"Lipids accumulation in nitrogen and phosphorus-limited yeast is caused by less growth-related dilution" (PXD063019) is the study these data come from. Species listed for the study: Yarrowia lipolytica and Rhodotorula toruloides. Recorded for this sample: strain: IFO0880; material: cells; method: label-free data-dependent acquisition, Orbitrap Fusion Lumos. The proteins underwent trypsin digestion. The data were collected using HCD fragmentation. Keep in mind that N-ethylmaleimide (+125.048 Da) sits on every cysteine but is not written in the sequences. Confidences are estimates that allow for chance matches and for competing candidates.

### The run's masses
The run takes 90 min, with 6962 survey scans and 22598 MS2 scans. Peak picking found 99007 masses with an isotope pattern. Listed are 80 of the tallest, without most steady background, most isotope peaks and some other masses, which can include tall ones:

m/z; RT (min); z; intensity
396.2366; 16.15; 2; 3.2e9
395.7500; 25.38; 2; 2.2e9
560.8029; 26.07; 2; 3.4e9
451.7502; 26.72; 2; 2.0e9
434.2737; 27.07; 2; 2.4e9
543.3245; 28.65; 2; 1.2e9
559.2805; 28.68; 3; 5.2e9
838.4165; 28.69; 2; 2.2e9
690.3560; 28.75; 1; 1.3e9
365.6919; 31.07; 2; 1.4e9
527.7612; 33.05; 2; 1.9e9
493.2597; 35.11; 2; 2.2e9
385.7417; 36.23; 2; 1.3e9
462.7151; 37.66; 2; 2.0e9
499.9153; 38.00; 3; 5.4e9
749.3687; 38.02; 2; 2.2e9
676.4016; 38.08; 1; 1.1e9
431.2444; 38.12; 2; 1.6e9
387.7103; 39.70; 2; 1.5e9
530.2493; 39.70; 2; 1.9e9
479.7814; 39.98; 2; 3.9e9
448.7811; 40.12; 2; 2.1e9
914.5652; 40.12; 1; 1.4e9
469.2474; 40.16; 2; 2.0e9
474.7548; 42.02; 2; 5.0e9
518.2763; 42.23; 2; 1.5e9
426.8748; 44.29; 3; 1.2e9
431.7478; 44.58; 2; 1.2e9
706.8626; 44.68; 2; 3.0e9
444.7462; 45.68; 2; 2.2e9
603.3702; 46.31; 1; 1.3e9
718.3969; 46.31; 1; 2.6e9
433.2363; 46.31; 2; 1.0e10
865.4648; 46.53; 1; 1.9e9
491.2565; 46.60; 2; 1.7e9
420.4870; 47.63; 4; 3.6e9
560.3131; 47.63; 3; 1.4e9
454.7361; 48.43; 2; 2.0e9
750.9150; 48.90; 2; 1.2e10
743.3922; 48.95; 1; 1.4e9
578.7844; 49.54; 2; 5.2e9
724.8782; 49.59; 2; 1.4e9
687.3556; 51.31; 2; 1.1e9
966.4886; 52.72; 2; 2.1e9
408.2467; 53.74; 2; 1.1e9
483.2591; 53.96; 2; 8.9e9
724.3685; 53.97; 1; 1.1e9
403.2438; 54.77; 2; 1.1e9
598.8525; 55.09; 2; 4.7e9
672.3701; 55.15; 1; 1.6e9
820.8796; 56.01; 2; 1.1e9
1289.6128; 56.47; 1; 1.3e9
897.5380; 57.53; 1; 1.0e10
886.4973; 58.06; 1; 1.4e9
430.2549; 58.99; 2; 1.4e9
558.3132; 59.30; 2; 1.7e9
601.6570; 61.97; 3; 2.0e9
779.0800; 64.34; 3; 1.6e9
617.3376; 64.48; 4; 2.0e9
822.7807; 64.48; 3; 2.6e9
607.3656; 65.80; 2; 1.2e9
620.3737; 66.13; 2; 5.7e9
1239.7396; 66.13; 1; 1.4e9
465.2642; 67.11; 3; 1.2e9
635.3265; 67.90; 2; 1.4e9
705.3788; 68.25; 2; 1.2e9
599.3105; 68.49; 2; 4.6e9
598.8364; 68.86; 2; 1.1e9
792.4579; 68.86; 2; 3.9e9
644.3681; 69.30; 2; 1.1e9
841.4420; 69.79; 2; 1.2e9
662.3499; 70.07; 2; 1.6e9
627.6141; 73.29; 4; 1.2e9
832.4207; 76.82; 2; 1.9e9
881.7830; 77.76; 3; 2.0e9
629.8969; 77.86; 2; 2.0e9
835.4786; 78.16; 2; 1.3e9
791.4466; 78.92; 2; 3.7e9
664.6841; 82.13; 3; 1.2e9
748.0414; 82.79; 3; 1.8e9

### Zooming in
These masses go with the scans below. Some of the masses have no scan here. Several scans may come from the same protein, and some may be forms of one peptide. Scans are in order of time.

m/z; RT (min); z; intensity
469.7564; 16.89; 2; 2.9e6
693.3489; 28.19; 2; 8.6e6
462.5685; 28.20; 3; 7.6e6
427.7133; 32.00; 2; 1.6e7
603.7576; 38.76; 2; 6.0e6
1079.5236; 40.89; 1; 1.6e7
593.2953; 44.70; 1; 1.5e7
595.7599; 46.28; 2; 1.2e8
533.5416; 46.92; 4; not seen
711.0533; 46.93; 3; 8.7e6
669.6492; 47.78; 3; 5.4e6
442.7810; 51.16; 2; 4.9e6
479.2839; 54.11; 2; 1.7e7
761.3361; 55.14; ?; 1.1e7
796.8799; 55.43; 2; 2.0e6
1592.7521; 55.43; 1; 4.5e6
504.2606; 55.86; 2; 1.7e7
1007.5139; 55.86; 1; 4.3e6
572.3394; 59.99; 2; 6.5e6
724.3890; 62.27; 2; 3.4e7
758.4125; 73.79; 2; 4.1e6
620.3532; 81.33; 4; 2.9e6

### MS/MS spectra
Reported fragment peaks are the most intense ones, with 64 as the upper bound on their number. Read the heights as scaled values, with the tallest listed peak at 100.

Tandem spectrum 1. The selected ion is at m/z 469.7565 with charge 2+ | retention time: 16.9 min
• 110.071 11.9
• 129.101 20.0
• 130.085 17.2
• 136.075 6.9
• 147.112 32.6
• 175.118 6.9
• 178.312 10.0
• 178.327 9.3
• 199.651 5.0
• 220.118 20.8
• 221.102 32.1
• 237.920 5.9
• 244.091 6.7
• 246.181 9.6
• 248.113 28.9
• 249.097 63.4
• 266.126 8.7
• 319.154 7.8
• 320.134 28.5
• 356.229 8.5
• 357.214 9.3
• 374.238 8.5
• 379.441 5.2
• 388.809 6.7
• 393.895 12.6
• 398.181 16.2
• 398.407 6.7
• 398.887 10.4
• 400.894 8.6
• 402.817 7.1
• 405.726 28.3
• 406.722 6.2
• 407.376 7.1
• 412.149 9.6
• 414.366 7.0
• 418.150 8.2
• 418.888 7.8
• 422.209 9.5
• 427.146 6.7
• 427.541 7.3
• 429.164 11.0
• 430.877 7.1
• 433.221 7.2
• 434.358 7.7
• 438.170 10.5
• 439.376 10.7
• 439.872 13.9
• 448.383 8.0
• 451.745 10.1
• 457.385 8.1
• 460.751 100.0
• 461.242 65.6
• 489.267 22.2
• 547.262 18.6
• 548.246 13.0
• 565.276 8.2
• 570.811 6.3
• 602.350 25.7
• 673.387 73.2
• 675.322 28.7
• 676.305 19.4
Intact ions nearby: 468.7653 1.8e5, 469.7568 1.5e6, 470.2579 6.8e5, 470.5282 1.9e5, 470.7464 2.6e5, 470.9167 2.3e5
Annotated peaks: imm(H) = 110.071 | y1-H2O+ = 129.101 | y1-NH3+ = 130.085 | y1+ = 147.112 | int. DQ = 244.091 | y2+ = 246.181 | b2-H2O+ = 248.113 | b2-NH3+ = 249.097 | b2+ = 266.126 | b3-H2O+ = 319.154 | b3-NH3+ = 320.134 | y3-H2O+ = 356.229 | y3-NH3+ = 357.214 | y3+ = 374.238 | y7++ = 405.726 | b4-NH3+ = 433.221 | precursor-H2O++ = 460.751 | precursor-NH3++ = 461.242 | y4+ = 489.267 | b5-H2O+ = 547.262 | b5-NH3+ = 548.246 | b5+ = 565.276 | y5+ = 602.350 | y6+ = 673.387 | b6-H2O+ = 675.322 | b6-NH3+ = 676.305
Best candidate: QHALDQVK
Confidence: 99%
Also possible: none in contention

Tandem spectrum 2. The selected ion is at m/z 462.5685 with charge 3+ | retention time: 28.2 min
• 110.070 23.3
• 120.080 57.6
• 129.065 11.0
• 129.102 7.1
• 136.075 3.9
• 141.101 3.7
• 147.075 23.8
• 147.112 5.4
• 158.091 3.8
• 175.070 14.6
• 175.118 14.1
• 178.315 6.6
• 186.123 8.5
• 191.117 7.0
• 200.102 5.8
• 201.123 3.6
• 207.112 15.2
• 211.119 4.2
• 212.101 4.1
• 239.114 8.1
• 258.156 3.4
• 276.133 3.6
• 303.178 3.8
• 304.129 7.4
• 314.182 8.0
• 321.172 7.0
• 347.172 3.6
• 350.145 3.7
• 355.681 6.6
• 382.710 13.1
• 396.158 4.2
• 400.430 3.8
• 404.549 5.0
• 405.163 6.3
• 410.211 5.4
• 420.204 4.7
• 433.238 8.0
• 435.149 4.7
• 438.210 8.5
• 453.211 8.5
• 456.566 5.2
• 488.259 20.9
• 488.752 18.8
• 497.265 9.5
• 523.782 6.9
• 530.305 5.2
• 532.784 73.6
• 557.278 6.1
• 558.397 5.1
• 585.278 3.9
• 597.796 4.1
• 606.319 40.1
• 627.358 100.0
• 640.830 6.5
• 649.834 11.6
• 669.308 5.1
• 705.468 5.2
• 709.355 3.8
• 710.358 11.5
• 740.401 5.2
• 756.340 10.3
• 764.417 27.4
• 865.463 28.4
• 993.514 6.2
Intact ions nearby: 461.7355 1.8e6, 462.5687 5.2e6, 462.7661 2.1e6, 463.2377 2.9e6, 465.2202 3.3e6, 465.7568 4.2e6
Annotated peaks: imm(H) = 110.070 | imm(F) = 120.080 | a2+ = 147.075 | y1-NH3+ = 158.091 | b2+ = 175.070 | y1+ = 175.118 | int. AQ = 200.102 | int. TH-CO = 211.119 | int. PN = 212.101 | int. TH = 239.114 | y2+ = 303.178 | b3-H2O+ = 304.129 | y5++ = 314.182 | int. FAQ = 347.172 | y6++ = 382.710 | y10+++ = 404.549 | y7++ = 433.238 | int. AQTH = 438.210 | precursor-H2O+++ = 456.566 | y8-H2O++ = 488.259 | y8-NH3++ = 488.752 | y8++ = 497.265 | y9-H2O++ = 523.782 | y4+ = 530.305 | y9++ = 532.784 | y10++ = 606.319 | y5+ = 627.358 | y11-H2O++ = 640.830 | y11++ = 649.834 | y6+ = 764.417 | y7+ = 865.463 | y8+ = 993.514
Best candidate: SSFAQTHPNLQR
Confidence: 99%
Also possible: none in contention

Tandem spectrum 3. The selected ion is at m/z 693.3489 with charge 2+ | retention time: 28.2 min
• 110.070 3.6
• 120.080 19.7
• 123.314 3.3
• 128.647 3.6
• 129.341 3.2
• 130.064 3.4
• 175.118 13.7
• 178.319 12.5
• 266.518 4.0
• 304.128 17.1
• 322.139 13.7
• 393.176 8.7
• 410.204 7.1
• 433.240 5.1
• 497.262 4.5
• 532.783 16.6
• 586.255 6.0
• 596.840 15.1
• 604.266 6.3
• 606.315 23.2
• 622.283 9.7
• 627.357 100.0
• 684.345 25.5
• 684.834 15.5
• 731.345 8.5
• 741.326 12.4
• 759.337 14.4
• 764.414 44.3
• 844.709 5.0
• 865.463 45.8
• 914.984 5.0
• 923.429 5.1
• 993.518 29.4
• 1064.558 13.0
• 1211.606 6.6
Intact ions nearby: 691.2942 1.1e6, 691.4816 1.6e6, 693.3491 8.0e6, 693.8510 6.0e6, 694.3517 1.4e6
Same neutral mass as scan 2, at another charge and at about the same time. The peaks in common include scan 2's y5+, y6+, y7+, y7++, y8+, y8++, y9++ and y10++.
Annotated peaks: imm(H) = 110.070 | imm(F) = 120.080 | y1+ = 175.118 | b3-H2O+ = 304.128 | b3+ = 322.139 | b4+ = 393.176 | y7++ = 433.240 | y8++ = 497.262 | y9++ = 532.783 | b6-H2O+ = 604.266 | y10++ = 606.315 | b6+ = 622.283 | y5+ = 627.357 | precursor-H2O++ = 684.345 | precursor-NH3++ = 684.834 | a7+ = 731.345 | b7-H2O+ = 741.326 | b7+ = 759.337 | y6+ = 764.414 | y7+ = 865.463 | y8+ = 993.518 | y9+ = 1064.558
Best candidate: SSFAQTHPNLQR
Confidence: 99%
Also possible: none in contention

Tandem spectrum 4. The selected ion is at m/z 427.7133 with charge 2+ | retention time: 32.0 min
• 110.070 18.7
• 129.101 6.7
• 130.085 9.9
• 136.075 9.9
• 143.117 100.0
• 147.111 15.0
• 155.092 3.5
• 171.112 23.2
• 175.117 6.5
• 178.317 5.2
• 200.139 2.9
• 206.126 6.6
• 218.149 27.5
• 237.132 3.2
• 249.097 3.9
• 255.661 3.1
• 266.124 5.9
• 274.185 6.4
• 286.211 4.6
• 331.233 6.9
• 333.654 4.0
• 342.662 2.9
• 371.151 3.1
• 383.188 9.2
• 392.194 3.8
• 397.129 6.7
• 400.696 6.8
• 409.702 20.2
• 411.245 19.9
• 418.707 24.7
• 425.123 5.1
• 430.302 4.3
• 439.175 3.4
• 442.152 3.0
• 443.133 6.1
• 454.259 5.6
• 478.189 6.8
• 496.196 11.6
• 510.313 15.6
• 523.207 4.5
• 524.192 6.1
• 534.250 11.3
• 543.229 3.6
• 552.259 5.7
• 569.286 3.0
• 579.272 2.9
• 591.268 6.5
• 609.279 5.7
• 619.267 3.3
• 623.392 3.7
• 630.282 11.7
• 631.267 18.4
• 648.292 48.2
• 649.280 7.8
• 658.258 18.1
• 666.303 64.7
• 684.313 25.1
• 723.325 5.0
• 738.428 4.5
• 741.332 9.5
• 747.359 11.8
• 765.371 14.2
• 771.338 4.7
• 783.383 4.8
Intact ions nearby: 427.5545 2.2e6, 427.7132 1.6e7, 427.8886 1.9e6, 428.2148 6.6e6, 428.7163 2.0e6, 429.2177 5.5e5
Annotated peaks: y1-H2O+ = 129.101 | y1-NH3+ = 130.085 | a2+ = 143.117 | y1+ = 147.111 | b2+ = 171.112 | y2-H2O+ = 200.139 | y2+ = 218.149 | y3+ = 331.233 | y6-H2O++ = 333.654 | y6++ = 342.662 | y7-H2O++ = 383.188 | y7++ = 392.194 | a4+ = 397.129 | precursor-H2O++ = 418.707 | b4+ = 425.123 | y4+ = 430.302 | a5+ = 496.196 | b5+ = 524.192 | y5-NH3+ = 552.259 | y5+ = 569.286 | b6-H2O+ = 619.267 | y6-H2O+ = 666.303 | y6+ = 684.313 | y7-H2O+ = 765.371 | y7+ = 783.383
Best candidate: AVDDVIAK, carrying an aluminium ion in place of three protons (+23.958 Da) at an undetermined site
Confidence: 90%
Also possible: none in contention

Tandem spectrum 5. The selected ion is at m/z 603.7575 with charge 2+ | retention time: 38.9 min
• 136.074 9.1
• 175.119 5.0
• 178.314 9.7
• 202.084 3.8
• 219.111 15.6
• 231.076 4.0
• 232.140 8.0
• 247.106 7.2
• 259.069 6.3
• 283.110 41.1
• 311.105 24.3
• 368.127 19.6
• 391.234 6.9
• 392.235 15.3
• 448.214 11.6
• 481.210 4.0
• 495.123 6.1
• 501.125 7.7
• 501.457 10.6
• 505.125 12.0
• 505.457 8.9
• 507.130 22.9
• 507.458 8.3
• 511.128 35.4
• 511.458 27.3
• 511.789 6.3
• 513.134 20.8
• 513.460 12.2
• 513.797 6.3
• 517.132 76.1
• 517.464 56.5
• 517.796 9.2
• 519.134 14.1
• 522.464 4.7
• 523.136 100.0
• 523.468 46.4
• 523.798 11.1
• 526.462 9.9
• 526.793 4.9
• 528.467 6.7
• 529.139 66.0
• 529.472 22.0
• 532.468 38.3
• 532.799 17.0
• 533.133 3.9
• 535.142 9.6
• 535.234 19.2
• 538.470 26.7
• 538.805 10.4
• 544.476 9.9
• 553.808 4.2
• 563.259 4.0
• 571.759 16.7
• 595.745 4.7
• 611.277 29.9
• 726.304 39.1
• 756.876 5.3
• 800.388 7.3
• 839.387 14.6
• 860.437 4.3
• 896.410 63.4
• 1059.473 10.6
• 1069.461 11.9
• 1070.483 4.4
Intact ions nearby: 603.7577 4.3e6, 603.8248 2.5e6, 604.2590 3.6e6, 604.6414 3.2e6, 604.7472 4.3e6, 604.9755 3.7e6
Annotated peaks: imm(Y) = 136.074 | y1+ = 175.119 | y2+ = 232.140 | b2-CH4SO+ = 247.106 | a2+ = 283.110 | b2+ = 311.105 | b3+ = 368.127 | y4+ = 448.214 | b4+ = 481.210 | precursor-CH4SO++ = 571.759 | y5+ = 611.277 | y6+ = 726.304 | y7+ = 839.387 | y8+ = 896.410 | y9+ = 1059.473
Best candidate: M(+15.99)YGLDYSEGR
Confidence: 99%
Also possible: none in contention

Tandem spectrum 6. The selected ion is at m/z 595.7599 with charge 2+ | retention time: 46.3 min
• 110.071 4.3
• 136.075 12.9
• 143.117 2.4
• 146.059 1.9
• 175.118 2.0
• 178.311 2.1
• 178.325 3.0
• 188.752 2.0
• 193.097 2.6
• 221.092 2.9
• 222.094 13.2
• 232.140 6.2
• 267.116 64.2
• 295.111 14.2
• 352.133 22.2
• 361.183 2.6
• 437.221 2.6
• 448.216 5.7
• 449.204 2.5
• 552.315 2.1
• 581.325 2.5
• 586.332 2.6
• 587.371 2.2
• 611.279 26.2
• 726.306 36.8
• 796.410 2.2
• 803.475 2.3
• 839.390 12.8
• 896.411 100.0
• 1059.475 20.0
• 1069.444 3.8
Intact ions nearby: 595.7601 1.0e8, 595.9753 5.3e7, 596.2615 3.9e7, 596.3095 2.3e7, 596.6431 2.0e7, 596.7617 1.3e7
Relative to scan 5, the neutral mass is about 16.00 Da lighter. Shared peaks include that scan's y1+, y2+, y4+, y5+, y6+, y7+, y8+ and y9+. Moved by the same mass: scan 5's b2+ to 295.111, b3+ to 352.133.
Annotated peaks: imm(Y) = 136.075 | y1+ = 175.118 | int. YG-CO = 193.097 | int. YG = 221.092 | y2+ = 232.140 | a2+ = 267.116 | b2+ = 295.111 | b3+ = 352.133 | y3+ = 361.183 | y4+ = 448.216 | int. YGLD = 449.204 | y5+ = 611.279 | y6+ = 726.306 | y7+ = 839.390 | y8+ = 896.411 | y9+ = 1059.475
Best candidate: MYGLDYSEGR
Confidence: 99%
Also possible: none in contention

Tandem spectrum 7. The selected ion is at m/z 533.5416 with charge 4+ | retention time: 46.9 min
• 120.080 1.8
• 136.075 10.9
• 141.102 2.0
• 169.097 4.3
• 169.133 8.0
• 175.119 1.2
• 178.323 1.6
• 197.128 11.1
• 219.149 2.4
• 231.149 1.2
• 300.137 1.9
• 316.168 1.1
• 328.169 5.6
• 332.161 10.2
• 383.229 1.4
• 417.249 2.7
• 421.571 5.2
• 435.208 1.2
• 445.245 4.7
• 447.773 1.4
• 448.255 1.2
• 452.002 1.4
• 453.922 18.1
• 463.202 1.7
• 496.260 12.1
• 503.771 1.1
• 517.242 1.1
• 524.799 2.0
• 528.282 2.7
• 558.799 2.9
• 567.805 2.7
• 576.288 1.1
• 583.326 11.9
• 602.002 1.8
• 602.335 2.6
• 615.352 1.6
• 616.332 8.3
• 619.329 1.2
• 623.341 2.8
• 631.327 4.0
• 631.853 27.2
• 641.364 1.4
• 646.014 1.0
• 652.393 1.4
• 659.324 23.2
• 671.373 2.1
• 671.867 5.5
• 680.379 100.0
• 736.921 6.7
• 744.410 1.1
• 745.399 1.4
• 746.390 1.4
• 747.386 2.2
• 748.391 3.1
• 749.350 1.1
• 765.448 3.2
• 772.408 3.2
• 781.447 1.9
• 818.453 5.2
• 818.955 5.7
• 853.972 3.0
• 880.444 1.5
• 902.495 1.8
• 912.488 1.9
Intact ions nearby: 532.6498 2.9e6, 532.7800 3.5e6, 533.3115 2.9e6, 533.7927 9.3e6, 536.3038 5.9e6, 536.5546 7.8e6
Annotated peaks: imm(Y) = 136.075 | int. PA-CO = 141.102 | int. PA = 169.097 | a2+ = 169.133 | b2+ = 197.128 | int. MPA = 300.137 | b3+ = 328.169 | int. PAY = 332.161 | y11+++ = 421.571 | int. PAYL = 445.245 | y12+++ = 453.922 | int. MPAY = 463.202 | b5+ = 496.260 | y10++ = 583.326 | y16+++ = 602.002 | y16+++ isotope = 602.335 | y5+ = 615.352 | y11-NH3++ = 623.341 | a6+ = 631.327 | y11++ = 631.853 | b6+ = 659.324 | y12-H2O++ = 671.373 | y12-NH3++ = 671.867 | y12++ = 680.379 | y13++ = 736.921 | a7+ = 744.410 | b7+ = 772.408 | y14++ = 818.453 | y14++ isotope = 818.955 | y15++ = 853.972 | y16++ = 902.495 | y8+ = 912.488
Best candidate: PVMPAYLPPPRPAENTRPK
Confidence: 99%
Also possible: none in contention

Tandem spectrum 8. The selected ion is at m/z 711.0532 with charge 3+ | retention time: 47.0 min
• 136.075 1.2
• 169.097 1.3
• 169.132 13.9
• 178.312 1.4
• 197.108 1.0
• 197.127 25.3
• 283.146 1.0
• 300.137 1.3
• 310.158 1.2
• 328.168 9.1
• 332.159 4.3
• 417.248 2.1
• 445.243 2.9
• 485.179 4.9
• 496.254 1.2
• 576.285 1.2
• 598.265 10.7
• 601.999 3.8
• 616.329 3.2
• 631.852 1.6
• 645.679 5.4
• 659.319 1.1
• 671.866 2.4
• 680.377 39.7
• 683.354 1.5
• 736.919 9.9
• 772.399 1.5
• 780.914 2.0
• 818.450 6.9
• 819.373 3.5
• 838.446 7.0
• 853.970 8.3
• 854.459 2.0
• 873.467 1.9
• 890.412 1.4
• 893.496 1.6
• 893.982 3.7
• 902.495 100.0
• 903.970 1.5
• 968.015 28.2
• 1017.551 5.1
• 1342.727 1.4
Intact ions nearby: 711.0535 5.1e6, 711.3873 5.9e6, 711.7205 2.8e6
Same neutral mass as scan 7, in a different charge state and at about the same time. The peaks in common include that scan's b7+, y11++, y12++, y13++, y14++, y15++, y16++ and y16+++.
Annotated peaks: imm(Y) = 136.075 | int. PA = 169.097 | a2+ = 169.132 | b2+ = 197.127 | int. MPA = 300.137 | b3-H2O+ = 310.158 | b3+ = 328.168 | int. PAY = 332.159 | int. PAYL = 445.243 | b5+ = 496.254 | y16+++ = 601.999 | y11++ = 631.852 | y17+++ = 645.679 | b6+ = 659.319 | y12-NH3++ = 671.866 | y12++ = 680.377 | y13++ = 736.919 | b7+ = 772.399 | y14++ = 818.450 | y15++ = 853.970 | y16-H2O++ = 893.496 | y16-NH3++ = 893.982 | y16++ = 902.495 | y17++ = 968.015 | y18++ = 1017.551 | y12-NH3+ = 1342.727
Best candidate: PVMPAYLPPPRPAENTRPK
Confidence: 90%
Also possible: none in contention

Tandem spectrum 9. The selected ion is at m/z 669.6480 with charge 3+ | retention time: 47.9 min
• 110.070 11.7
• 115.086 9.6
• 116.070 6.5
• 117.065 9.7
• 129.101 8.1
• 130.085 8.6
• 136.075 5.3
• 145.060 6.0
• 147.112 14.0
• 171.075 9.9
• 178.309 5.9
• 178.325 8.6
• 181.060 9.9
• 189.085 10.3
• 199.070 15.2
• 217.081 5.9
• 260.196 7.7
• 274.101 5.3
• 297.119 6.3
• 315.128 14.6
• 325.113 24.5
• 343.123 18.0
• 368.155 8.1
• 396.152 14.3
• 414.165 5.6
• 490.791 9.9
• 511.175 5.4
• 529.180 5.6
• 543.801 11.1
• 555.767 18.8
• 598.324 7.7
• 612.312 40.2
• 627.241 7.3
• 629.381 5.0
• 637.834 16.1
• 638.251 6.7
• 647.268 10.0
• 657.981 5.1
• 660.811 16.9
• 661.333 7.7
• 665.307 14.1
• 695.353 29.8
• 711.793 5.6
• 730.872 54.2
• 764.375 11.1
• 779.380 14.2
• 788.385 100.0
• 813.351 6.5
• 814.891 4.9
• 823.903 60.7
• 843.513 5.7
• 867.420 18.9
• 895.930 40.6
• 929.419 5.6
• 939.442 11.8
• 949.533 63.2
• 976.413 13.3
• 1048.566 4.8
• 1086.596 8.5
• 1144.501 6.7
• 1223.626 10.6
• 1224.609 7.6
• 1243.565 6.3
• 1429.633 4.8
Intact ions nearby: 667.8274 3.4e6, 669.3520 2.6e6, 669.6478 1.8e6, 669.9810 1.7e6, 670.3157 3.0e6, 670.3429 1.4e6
Annotated peaks: imm(H) = 110.070 | int. SG-CO = 117.065 | y1-H2O+ = 129.101 | y1-NH3+ = 130.085 | int. SG = 145.060 | y1+ = 147.112 | a2+ = 189.085 | b2-H2O+ = 199.070 | b2+ = 217.081 | y2+ = 260.196 | b3+ = 274.101 | b4-H2O+ = 343.123 | b5-H2O+ = 414.165 | b6-H2O+ = 529.180 | y10++ = 543.801 | y12++ = 637.834 | y13++ = 695.353 | y14++ = 730.872 | y15-H2O++ = 779.380 | y15++ = 788.385 | y16-H2O++ = 814.891 | y16++ = 823.903 | y17++ = 867.420 | y18++ = 895.930 | y19++ = 939.442 | y9+ = 949.533 | y10+ = 1086.596
Best candidate: ESGSADADSTHPSSTGFLLK
Confidence: 99%
Also possible: none in contention
Apparently also in the isolation window: FHVQGEDYPAVVSSADGTK, 3+, precursor 669.65. Ions: y7+ = 665.307 | y8+ = 764.375 | b7+ = 813.351 | b8+ = 976.413 | b10+ = 1144.501 | b11+ = 1243.565

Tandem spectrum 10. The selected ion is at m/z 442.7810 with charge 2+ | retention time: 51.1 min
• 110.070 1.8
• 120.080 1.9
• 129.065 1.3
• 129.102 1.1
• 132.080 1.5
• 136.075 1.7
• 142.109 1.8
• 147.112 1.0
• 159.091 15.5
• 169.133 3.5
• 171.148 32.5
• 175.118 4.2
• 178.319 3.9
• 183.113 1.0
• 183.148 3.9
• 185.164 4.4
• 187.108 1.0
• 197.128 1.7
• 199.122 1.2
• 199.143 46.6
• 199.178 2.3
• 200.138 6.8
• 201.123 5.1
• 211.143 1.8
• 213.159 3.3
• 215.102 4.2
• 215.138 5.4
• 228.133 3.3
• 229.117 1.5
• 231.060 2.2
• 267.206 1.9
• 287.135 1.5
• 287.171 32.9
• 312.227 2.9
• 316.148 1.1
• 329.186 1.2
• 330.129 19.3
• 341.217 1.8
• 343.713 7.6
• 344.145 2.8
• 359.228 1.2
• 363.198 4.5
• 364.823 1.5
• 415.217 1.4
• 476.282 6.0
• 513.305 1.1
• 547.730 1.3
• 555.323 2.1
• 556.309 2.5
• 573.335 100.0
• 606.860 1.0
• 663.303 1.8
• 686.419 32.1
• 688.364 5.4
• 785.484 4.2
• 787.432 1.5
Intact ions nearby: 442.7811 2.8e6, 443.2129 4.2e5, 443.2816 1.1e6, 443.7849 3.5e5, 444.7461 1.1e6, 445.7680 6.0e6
Annotated peaks: a2+ = 171.148 | y1+ = 175.118 | int. LS-H2O = 183.113 | int. IP-CO = 183.148 | int. VI-CO = 185.164 | b2+ = 199.143 | int. LS = 201.123 | int. IP = 211.143 | int. VI = 213.159 | y5++ = 287.171 | b3+ = 312.227 | y6++ = 343.713 | y3+ = 363.198 | y4+ = 476.282 | y5-H2O+ = 555.323 | y5-NH3+ = 556.309 | y5+ = 573.335 | y6+ = 686.419 | y7+ = 785.484
Best candidate: VVIPLSTR
Confidence: 99%
Also possible: none in contention

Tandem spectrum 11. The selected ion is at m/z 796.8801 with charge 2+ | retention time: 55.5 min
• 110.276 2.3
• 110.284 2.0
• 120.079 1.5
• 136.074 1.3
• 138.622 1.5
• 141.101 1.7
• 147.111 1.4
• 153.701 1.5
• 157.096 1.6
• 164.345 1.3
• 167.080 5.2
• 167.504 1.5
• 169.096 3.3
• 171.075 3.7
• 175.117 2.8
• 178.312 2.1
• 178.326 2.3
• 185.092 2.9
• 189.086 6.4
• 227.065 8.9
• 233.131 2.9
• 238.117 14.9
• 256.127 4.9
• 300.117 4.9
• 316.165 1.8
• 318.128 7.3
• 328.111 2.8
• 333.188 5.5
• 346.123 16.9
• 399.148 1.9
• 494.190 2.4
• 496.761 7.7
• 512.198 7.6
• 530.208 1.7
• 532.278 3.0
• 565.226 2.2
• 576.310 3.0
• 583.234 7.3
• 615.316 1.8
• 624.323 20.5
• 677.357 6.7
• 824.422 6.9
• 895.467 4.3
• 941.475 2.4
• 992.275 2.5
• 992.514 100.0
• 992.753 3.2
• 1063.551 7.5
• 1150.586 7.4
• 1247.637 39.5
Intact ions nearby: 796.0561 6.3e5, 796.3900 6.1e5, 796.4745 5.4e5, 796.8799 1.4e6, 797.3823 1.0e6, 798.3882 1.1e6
Annotated peaks: imm(F) = 120.079 | int. AP-CO = 141.101 | int. GV = 157.096 | int. PS-H2O = 167.080 | int. AP = 169.096 | int. TS-H2O = 171.075 | y1+ = 175.117 | int. PS = 185.092 | int. TS = 189.086 | b2-H2O+ = 227.065 | int. PSA-H2O = 238.117 | int. PSA = 256.127 | y3-NH3+ = 316.165 | a3+ = 318.128 | b3-H2O+ = 328.111 | y3+ = 333.188 | b3+ = 346.123 | y10++ = 496.761 | b5-H2O+ = 512.198 | b5+ = 530.208 | y11++ = 532.278 | y6+ = 576.310 | b6-H2O+ = 583.234 | y13-H2O++ = 615.316 | y13++ = 624.323 | y7+ = 677.357 | y8+ = 824.422 | y9+ = 895.467 | y10+ = 992.514 | y11+ = 1063.551 | y12+ = 1150.586 | y13+ = 1247.637
Best candidate: (+42.01)-SDTPSAPAFTSGVASR
Confidence: 99%
Also possible: none in contention

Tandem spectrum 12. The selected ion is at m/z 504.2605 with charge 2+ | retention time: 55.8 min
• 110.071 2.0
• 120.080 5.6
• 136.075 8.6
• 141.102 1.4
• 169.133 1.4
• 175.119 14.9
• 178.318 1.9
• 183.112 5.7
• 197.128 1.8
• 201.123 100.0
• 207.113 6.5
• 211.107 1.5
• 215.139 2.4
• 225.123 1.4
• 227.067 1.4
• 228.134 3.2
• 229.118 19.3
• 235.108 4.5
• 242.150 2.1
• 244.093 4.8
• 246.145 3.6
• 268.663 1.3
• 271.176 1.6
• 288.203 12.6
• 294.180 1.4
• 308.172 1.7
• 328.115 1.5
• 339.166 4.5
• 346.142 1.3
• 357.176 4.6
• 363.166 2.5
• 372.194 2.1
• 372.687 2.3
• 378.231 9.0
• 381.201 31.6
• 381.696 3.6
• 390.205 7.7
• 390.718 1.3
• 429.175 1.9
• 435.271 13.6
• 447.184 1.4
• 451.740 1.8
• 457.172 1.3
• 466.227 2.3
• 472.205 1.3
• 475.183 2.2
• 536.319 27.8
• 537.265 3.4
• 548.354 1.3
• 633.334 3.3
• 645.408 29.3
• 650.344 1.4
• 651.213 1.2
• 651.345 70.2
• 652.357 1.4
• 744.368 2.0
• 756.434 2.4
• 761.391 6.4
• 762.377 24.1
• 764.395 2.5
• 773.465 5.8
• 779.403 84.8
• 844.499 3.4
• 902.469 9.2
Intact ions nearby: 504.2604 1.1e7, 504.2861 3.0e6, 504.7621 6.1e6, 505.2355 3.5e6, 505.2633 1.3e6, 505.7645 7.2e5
Annotated peaks: imm(F) = 120.080 | y1+ = 175.119 | a2+ = 201.123 | b2-H2O+ = 211.107 | b2+ = 229.118 | int. LQ = 242.150 | int. QD = 244.093 | y4++ = 268.663 | y2-NH3+ = 271.176 | y2+ = 288.203 | b3-H2O+ = 339.166 | b3+ = 357.176 | y6-H2O++ = 381.201 | y6-NH3++ = 381.696 | y6++ = 390.205 | y3+ = 435.271 | b4+ = 472.205 | y4+ = 536.319 | y5-H2O+ = 633.334 | y5+ = 651.345 | y6-H2O+ = 761.391 | y6-NH3+ = 762.377 | y6+ = 779.403
Best candidate: DLQDTFIR
Confidence: 99%
Also possible: none in contention
Apparently also in the isolation window: YAQPLFIR, 2+, precursor 504.29. Ions: b2+ = 235.108 | b3+ = 363.166 | y4+ = 548.354 | y5+ = 645.408 | y6+ = 773.465 | y7+ = 844.499

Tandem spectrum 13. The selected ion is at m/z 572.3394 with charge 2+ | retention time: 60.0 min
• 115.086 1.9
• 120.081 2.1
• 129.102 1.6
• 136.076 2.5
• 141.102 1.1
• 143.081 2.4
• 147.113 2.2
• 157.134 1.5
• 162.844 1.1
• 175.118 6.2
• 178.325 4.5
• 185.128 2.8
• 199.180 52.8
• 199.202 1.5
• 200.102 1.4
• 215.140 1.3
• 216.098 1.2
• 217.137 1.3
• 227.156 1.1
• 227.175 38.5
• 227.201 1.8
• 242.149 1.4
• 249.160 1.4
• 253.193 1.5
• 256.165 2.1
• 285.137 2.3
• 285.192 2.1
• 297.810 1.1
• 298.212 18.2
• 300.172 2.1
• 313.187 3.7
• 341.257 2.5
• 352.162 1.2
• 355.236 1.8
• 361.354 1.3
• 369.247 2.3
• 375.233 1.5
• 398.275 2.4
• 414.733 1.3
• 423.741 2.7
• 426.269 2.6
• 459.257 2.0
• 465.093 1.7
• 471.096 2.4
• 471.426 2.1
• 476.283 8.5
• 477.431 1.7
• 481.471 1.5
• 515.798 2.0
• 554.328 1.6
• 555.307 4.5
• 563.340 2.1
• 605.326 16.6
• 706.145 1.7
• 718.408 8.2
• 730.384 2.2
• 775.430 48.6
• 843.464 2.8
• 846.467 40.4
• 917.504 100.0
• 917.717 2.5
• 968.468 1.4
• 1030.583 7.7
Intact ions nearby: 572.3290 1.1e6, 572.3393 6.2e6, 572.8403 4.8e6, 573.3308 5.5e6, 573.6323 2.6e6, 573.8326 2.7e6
Annotated peaks: int. AA-CO = 115.086 | int. AA = 143.081 | int. LA-CO = 157.134 | y1+ = 175.118 | int. LA = 185.128 | a2+ = 199.180 | int. AAG = 200.102 | b2+ = 227.175 | int. AGL = 242.149 | int. LAA = 256.165 | b3+ = 298.212 | int. LAAG = 313.187 | a4+ = 341.257 | b4+ = 369.247 | y3+ = 375.233 | a5+ = 398.275 | y8-H2O++ = 414.733 | y8++ = 423.741 | b5+ = 426.269 | y9++ = 459.257 | y4+ = 476.283 | y10++ = 515.798 | precursor-H2O++ = 563.340 | y5+ = 605.326 | y6+ = 718.408 | y7+ = 775.430 | y8+ = 846.467 | y9+ = 917.504 | y10+ = 1030.583
Best candidate: LLAAGLETSLR
Confidence: 99%
Also possible: none in contention

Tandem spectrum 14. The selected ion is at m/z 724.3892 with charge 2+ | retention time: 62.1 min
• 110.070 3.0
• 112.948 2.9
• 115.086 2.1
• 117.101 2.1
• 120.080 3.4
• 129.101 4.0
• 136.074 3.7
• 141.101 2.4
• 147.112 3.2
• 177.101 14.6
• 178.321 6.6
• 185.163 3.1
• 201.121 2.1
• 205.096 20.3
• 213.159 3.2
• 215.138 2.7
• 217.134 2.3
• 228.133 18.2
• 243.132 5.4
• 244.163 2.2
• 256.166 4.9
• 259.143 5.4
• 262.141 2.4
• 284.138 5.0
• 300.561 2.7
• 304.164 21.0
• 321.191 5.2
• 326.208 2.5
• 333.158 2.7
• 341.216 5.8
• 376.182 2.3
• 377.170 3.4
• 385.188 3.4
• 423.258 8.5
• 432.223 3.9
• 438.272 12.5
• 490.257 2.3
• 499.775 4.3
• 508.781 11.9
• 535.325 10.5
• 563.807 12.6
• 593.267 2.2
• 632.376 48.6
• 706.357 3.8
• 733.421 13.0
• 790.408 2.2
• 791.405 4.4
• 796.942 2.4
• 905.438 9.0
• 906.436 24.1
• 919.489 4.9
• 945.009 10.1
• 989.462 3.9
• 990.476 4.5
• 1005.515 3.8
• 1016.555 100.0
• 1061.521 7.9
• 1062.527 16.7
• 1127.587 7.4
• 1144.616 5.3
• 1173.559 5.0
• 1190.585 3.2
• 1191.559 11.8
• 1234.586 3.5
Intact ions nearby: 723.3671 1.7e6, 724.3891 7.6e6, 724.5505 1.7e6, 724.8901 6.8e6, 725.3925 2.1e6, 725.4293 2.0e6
Annotated peaks: imm(F) = 120.080 | y1-H2O+ = 129.101 | y1+ = 147.112 | a2+ = 177.101 | b2+ = 205.096 | int. VQ = 228.133 | y2+ = 244.163 | int. PW = 284.138 | b3+ = 304.164 | y3+ = 341.216 | int. PWT = 385.188 | b4+ = 432.223 | y4+ = 438.272 | y9-H2O++ = 499.775 | y9++ = 508.781 | y5+ = 535.325 | y10-H2O++ = 563.807 | y6+ = 632.376 | y7+ = 733.421 | y8+ = 919.489 | y9+ = 1016.555 | y10-NH3+ = 1127.587 | y10+ = 1144.616
Best candidate: GFVQPWTPPPPPK
Confidence: 99%
Also possible: none in contention

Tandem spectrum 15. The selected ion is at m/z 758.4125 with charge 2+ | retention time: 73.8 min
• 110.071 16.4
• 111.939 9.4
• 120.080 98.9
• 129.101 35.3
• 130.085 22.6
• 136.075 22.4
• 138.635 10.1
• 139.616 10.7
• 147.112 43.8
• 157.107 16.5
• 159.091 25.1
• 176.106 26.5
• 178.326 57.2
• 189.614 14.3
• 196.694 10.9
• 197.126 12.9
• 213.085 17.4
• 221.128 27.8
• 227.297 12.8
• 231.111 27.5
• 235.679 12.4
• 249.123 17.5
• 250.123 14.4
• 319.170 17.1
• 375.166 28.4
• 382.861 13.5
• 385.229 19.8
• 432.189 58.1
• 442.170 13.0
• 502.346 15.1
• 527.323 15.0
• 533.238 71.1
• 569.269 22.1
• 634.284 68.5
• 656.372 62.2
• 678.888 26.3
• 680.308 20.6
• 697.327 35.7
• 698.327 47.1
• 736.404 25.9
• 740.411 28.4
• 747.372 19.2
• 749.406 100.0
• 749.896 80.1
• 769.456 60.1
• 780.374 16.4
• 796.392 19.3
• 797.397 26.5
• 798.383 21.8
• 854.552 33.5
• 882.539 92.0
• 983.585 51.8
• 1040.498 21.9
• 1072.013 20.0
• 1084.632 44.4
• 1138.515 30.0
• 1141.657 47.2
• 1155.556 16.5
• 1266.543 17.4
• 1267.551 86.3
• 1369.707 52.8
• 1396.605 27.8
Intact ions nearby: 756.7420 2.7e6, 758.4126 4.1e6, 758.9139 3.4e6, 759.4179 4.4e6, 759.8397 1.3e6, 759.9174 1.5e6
Annotated peaks: y1-H2O+ = 129.101 | y1-NH3+ = 130.085 | y1+ = 147.112 | y2+ = 375.166 | b7++ = 385.229 | y3+ = 432.189 | b5+ = 527.323 | y4+ = 533.238 | y5+ = 634.284 | b6+ = 656.372 | y6+ = 747.372 | precursor-H2O++ = 749.406 | precursor-NH3++ = 749.896 | b7+ = 769.456 | b8+ = 882.539 | b9+ = 983.585 | b10+ = 1084.632 | b11+ = 1141.657 | b12+ = 1369.707
Best candidate: RVSIAELLTTGCK
Confidence: 99%
Also possible: none in contention

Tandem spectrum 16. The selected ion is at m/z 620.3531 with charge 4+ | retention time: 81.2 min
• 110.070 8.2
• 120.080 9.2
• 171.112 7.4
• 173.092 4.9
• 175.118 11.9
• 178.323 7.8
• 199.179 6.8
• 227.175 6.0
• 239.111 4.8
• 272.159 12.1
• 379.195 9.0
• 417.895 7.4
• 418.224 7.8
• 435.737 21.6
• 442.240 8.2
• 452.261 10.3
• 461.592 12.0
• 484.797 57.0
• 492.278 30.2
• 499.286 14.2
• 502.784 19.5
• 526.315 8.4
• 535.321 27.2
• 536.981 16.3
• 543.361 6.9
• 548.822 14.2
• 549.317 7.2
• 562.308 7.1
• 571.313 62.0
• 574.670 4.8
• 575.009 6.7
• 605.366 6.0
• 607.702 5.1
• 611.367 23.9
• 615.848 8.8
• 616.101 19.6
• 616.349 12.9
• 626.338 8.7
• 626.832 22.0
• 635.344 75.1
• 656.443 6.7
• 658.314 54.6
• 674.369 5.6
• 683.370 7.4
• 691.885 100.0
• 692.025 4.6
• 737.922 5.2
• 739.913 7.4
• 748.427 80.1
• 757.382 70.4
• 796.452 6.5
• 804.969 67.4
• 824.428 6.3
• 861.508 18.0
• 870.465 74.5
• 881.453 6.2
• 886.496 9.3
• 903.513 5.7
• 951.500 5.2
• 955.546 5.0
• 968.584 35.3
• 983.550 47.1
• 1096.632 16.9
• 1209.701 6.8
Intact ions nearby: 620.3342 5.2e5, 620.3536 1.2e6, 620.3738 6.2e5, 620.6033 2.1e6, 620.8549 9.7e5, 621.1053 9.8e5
Annotated peaks: imm(H) = 110.070 | b2-NH3++ = 120.080 | int. VA = 171.112 | int. TA = 173.092 | y1+ = 175.118 | int. LL-CO = 199.179 | int. LL = 227.175 | int. HT = 239.111 | b7++ = 379.195 | b8++ = 435.737 | b4+ = 442.240 | y8++ = 452.261 | y12+++ = 461.592 | b9++ = 492.278 | y13+++ = 499.286 | y9++ = 502.784 | y14+++ = 536.981 | b10++ = 548.822 | y10-H2O++ = 562.308 | y10++ = 571.313 | b11++ = 605.366 | y16+++ = 607.702 | precursor-H2O++++ = 615.848 | precursor-NH3++++ = 616.101 | precursor-NH3++++ isotope = 616.349 | y11-H2O++ = 626.338 | y11-NH3++ = 626.832 | y11++ = 635.344 | b6+ = 658.314 | y12-NH3++ = 683.370 | y12++ = 691.885 | b13++ = 737.922 | y13-NH3++ = 739.913 | y13++ = 748.427 | b7+ = 757.382 | y14-NH3++ = 796.452 | y14++ = 804.969 | y15++ = 861.508 | b8+ = 870.465 | y8+ = 903.513 | b9+ = 983.550 | b10+ = 1096.632
Best candidate: RVADTDVLLLLQHTPVFTAGRR
Confidence: 99%
Also possible: none in contention

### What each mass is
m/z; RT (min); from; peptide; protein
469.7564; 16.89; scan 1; QHALDQVK; Dopey, N-terminal-domain containing protein (A0A0K3C9K5)
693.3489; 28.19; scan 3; SSFAQTHPNLQR; ABC-2 type transporter-domain containing protein (A0A2T0A989)
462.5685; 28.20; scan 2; SSFAQTHPNLQR; ABC-2 type transporter-domain containing protein (A0A2T0A989)
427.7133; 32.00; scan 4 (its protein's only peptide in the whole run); AVDDVIAK plus an aluminium ion in place of three protons (+23.958 Da), site not determined; 60s ribosomal protein l31 (A0A2T0A6E2) (rests on one peptide)
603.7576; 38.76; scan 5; M(+15.99)YGLDYSEGR; BY PROTMAP: gi|342319611|gb|EGU11558.1| Bromodomain-containing protein [Rhodotorula glutinis ATCC 204091] (A0A0K3CFN3)
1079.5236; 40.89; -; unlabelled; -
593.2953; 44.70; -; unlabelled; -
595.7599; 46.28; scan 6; MYGLDYSEGR; BY PROTMAP: gi|342319611|gb|EGU11558.1| Bromodomain-containing protein [Rhodotorula glutinis ATCC 204091] (A0A0K3CFN3)
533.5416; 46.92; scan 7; PVMPAYLPPPRPAENTRPK; BY PROTMAP: gi|342319611|gb|EGU11558.1| Bromodomain-containing protein [Rhodotorula glutinis ATCC 204091] (A0A0K3CFN3)
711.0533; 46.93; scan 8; PVMPAYLPPPRPAENTRPK; BY PROTMAP: gi|342319611|gb|EGU11558.1| Bromodomain-containing protein [Rhodotorula glutinis ATCC 204091] (A0A0K3CFN3)
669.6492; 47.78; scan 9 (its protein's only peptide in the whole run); ESGSADADSTHPSSTGFLLK; RHTO0S16e00804g1_1 (A0A061BDQ1) (rests on one peptide)
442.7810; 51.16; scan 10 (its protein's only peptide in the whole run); VVIPLSTR; L-lactate dehydrogenase (cytochrome) (A0A511K7S7) (rests on one peptide)
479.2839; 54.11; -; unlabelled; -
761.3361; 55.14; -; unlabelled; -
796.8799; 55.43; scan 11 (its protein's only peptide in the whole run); (+42.01)-SDTPSAPAFTSGVASR; a variant or close relative of Peptidyl-tRNA hydrolase, PTH1 family (A0A511KCU1) (rests on one peptide)
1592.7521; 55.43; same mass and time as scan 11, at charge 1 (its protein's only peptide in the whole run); (+42.01)-SDTPSAPAFTSGVASR; a variant or close relative of Peptidyl-tRNA hydrolase, PTH1 family (A0A511KCU1) (rests on one peptide)
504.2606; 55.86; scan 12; DLQDTFIR; Dopey, N-terminal-domain containing protein (A0A0K3C9K5)
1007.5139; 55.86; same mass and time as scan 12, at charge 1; DLQDTFIR; Dopey, N-terminal-domain containing protein (A0A0K3C9K5)
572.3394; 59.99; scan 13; LLAAGLETSLR; Dopey, N-terminal-domain containing protein (A0A0K3C9K5)
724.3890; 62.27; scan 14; GFVQPWTPPPPPK; BY PROTMAP: gi|647397343|emb|CDR40319.1| RHTO0S05e01420g1_1 [Rhodosporidium toruloides] (A0A0K3CGH5)
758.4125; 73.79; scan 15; RVSIAELLTTGCK; ABC-2 type transporter-domain containing protein (A0A2T0A989)
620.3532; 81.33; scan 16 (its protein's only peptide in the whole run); RVADTDVLLLLQHTPVFTAGRR; lipoyl(octanoyl) transferase (A0A0K3CCN3) (rests on one peptide)

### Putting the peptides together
- Scans 1, 12 and 13: 3 peptides of Dopey, N-terminal-domain containing protein (FGENESH: predicted gene_2.245, A0A0K3C9K5). These scans cover residues 376-383, 610-620 and 1429-1436 of its 1877 residues.
- Scans 2, 3 and 15: 2 peptides of ABC-2 type transporter-domain containing protein (AAT19DRAFT_14911, A0A2T0A989). These scans cover residues 113-124 and 374-386 of its 1590 residues.
- Scans 5, 6, 7 and 8: 2 peptides of BY PROTMAP: gi|342319611|gb|EGU11558.1| Bromodomain-containing protein [Rhodotorula glutinis ATCC 204091] (FGENESH: predicted gene_6.93, A0A0K3CFN3). These scans cover residues 495-504 and 587-605 of its 1090 residues.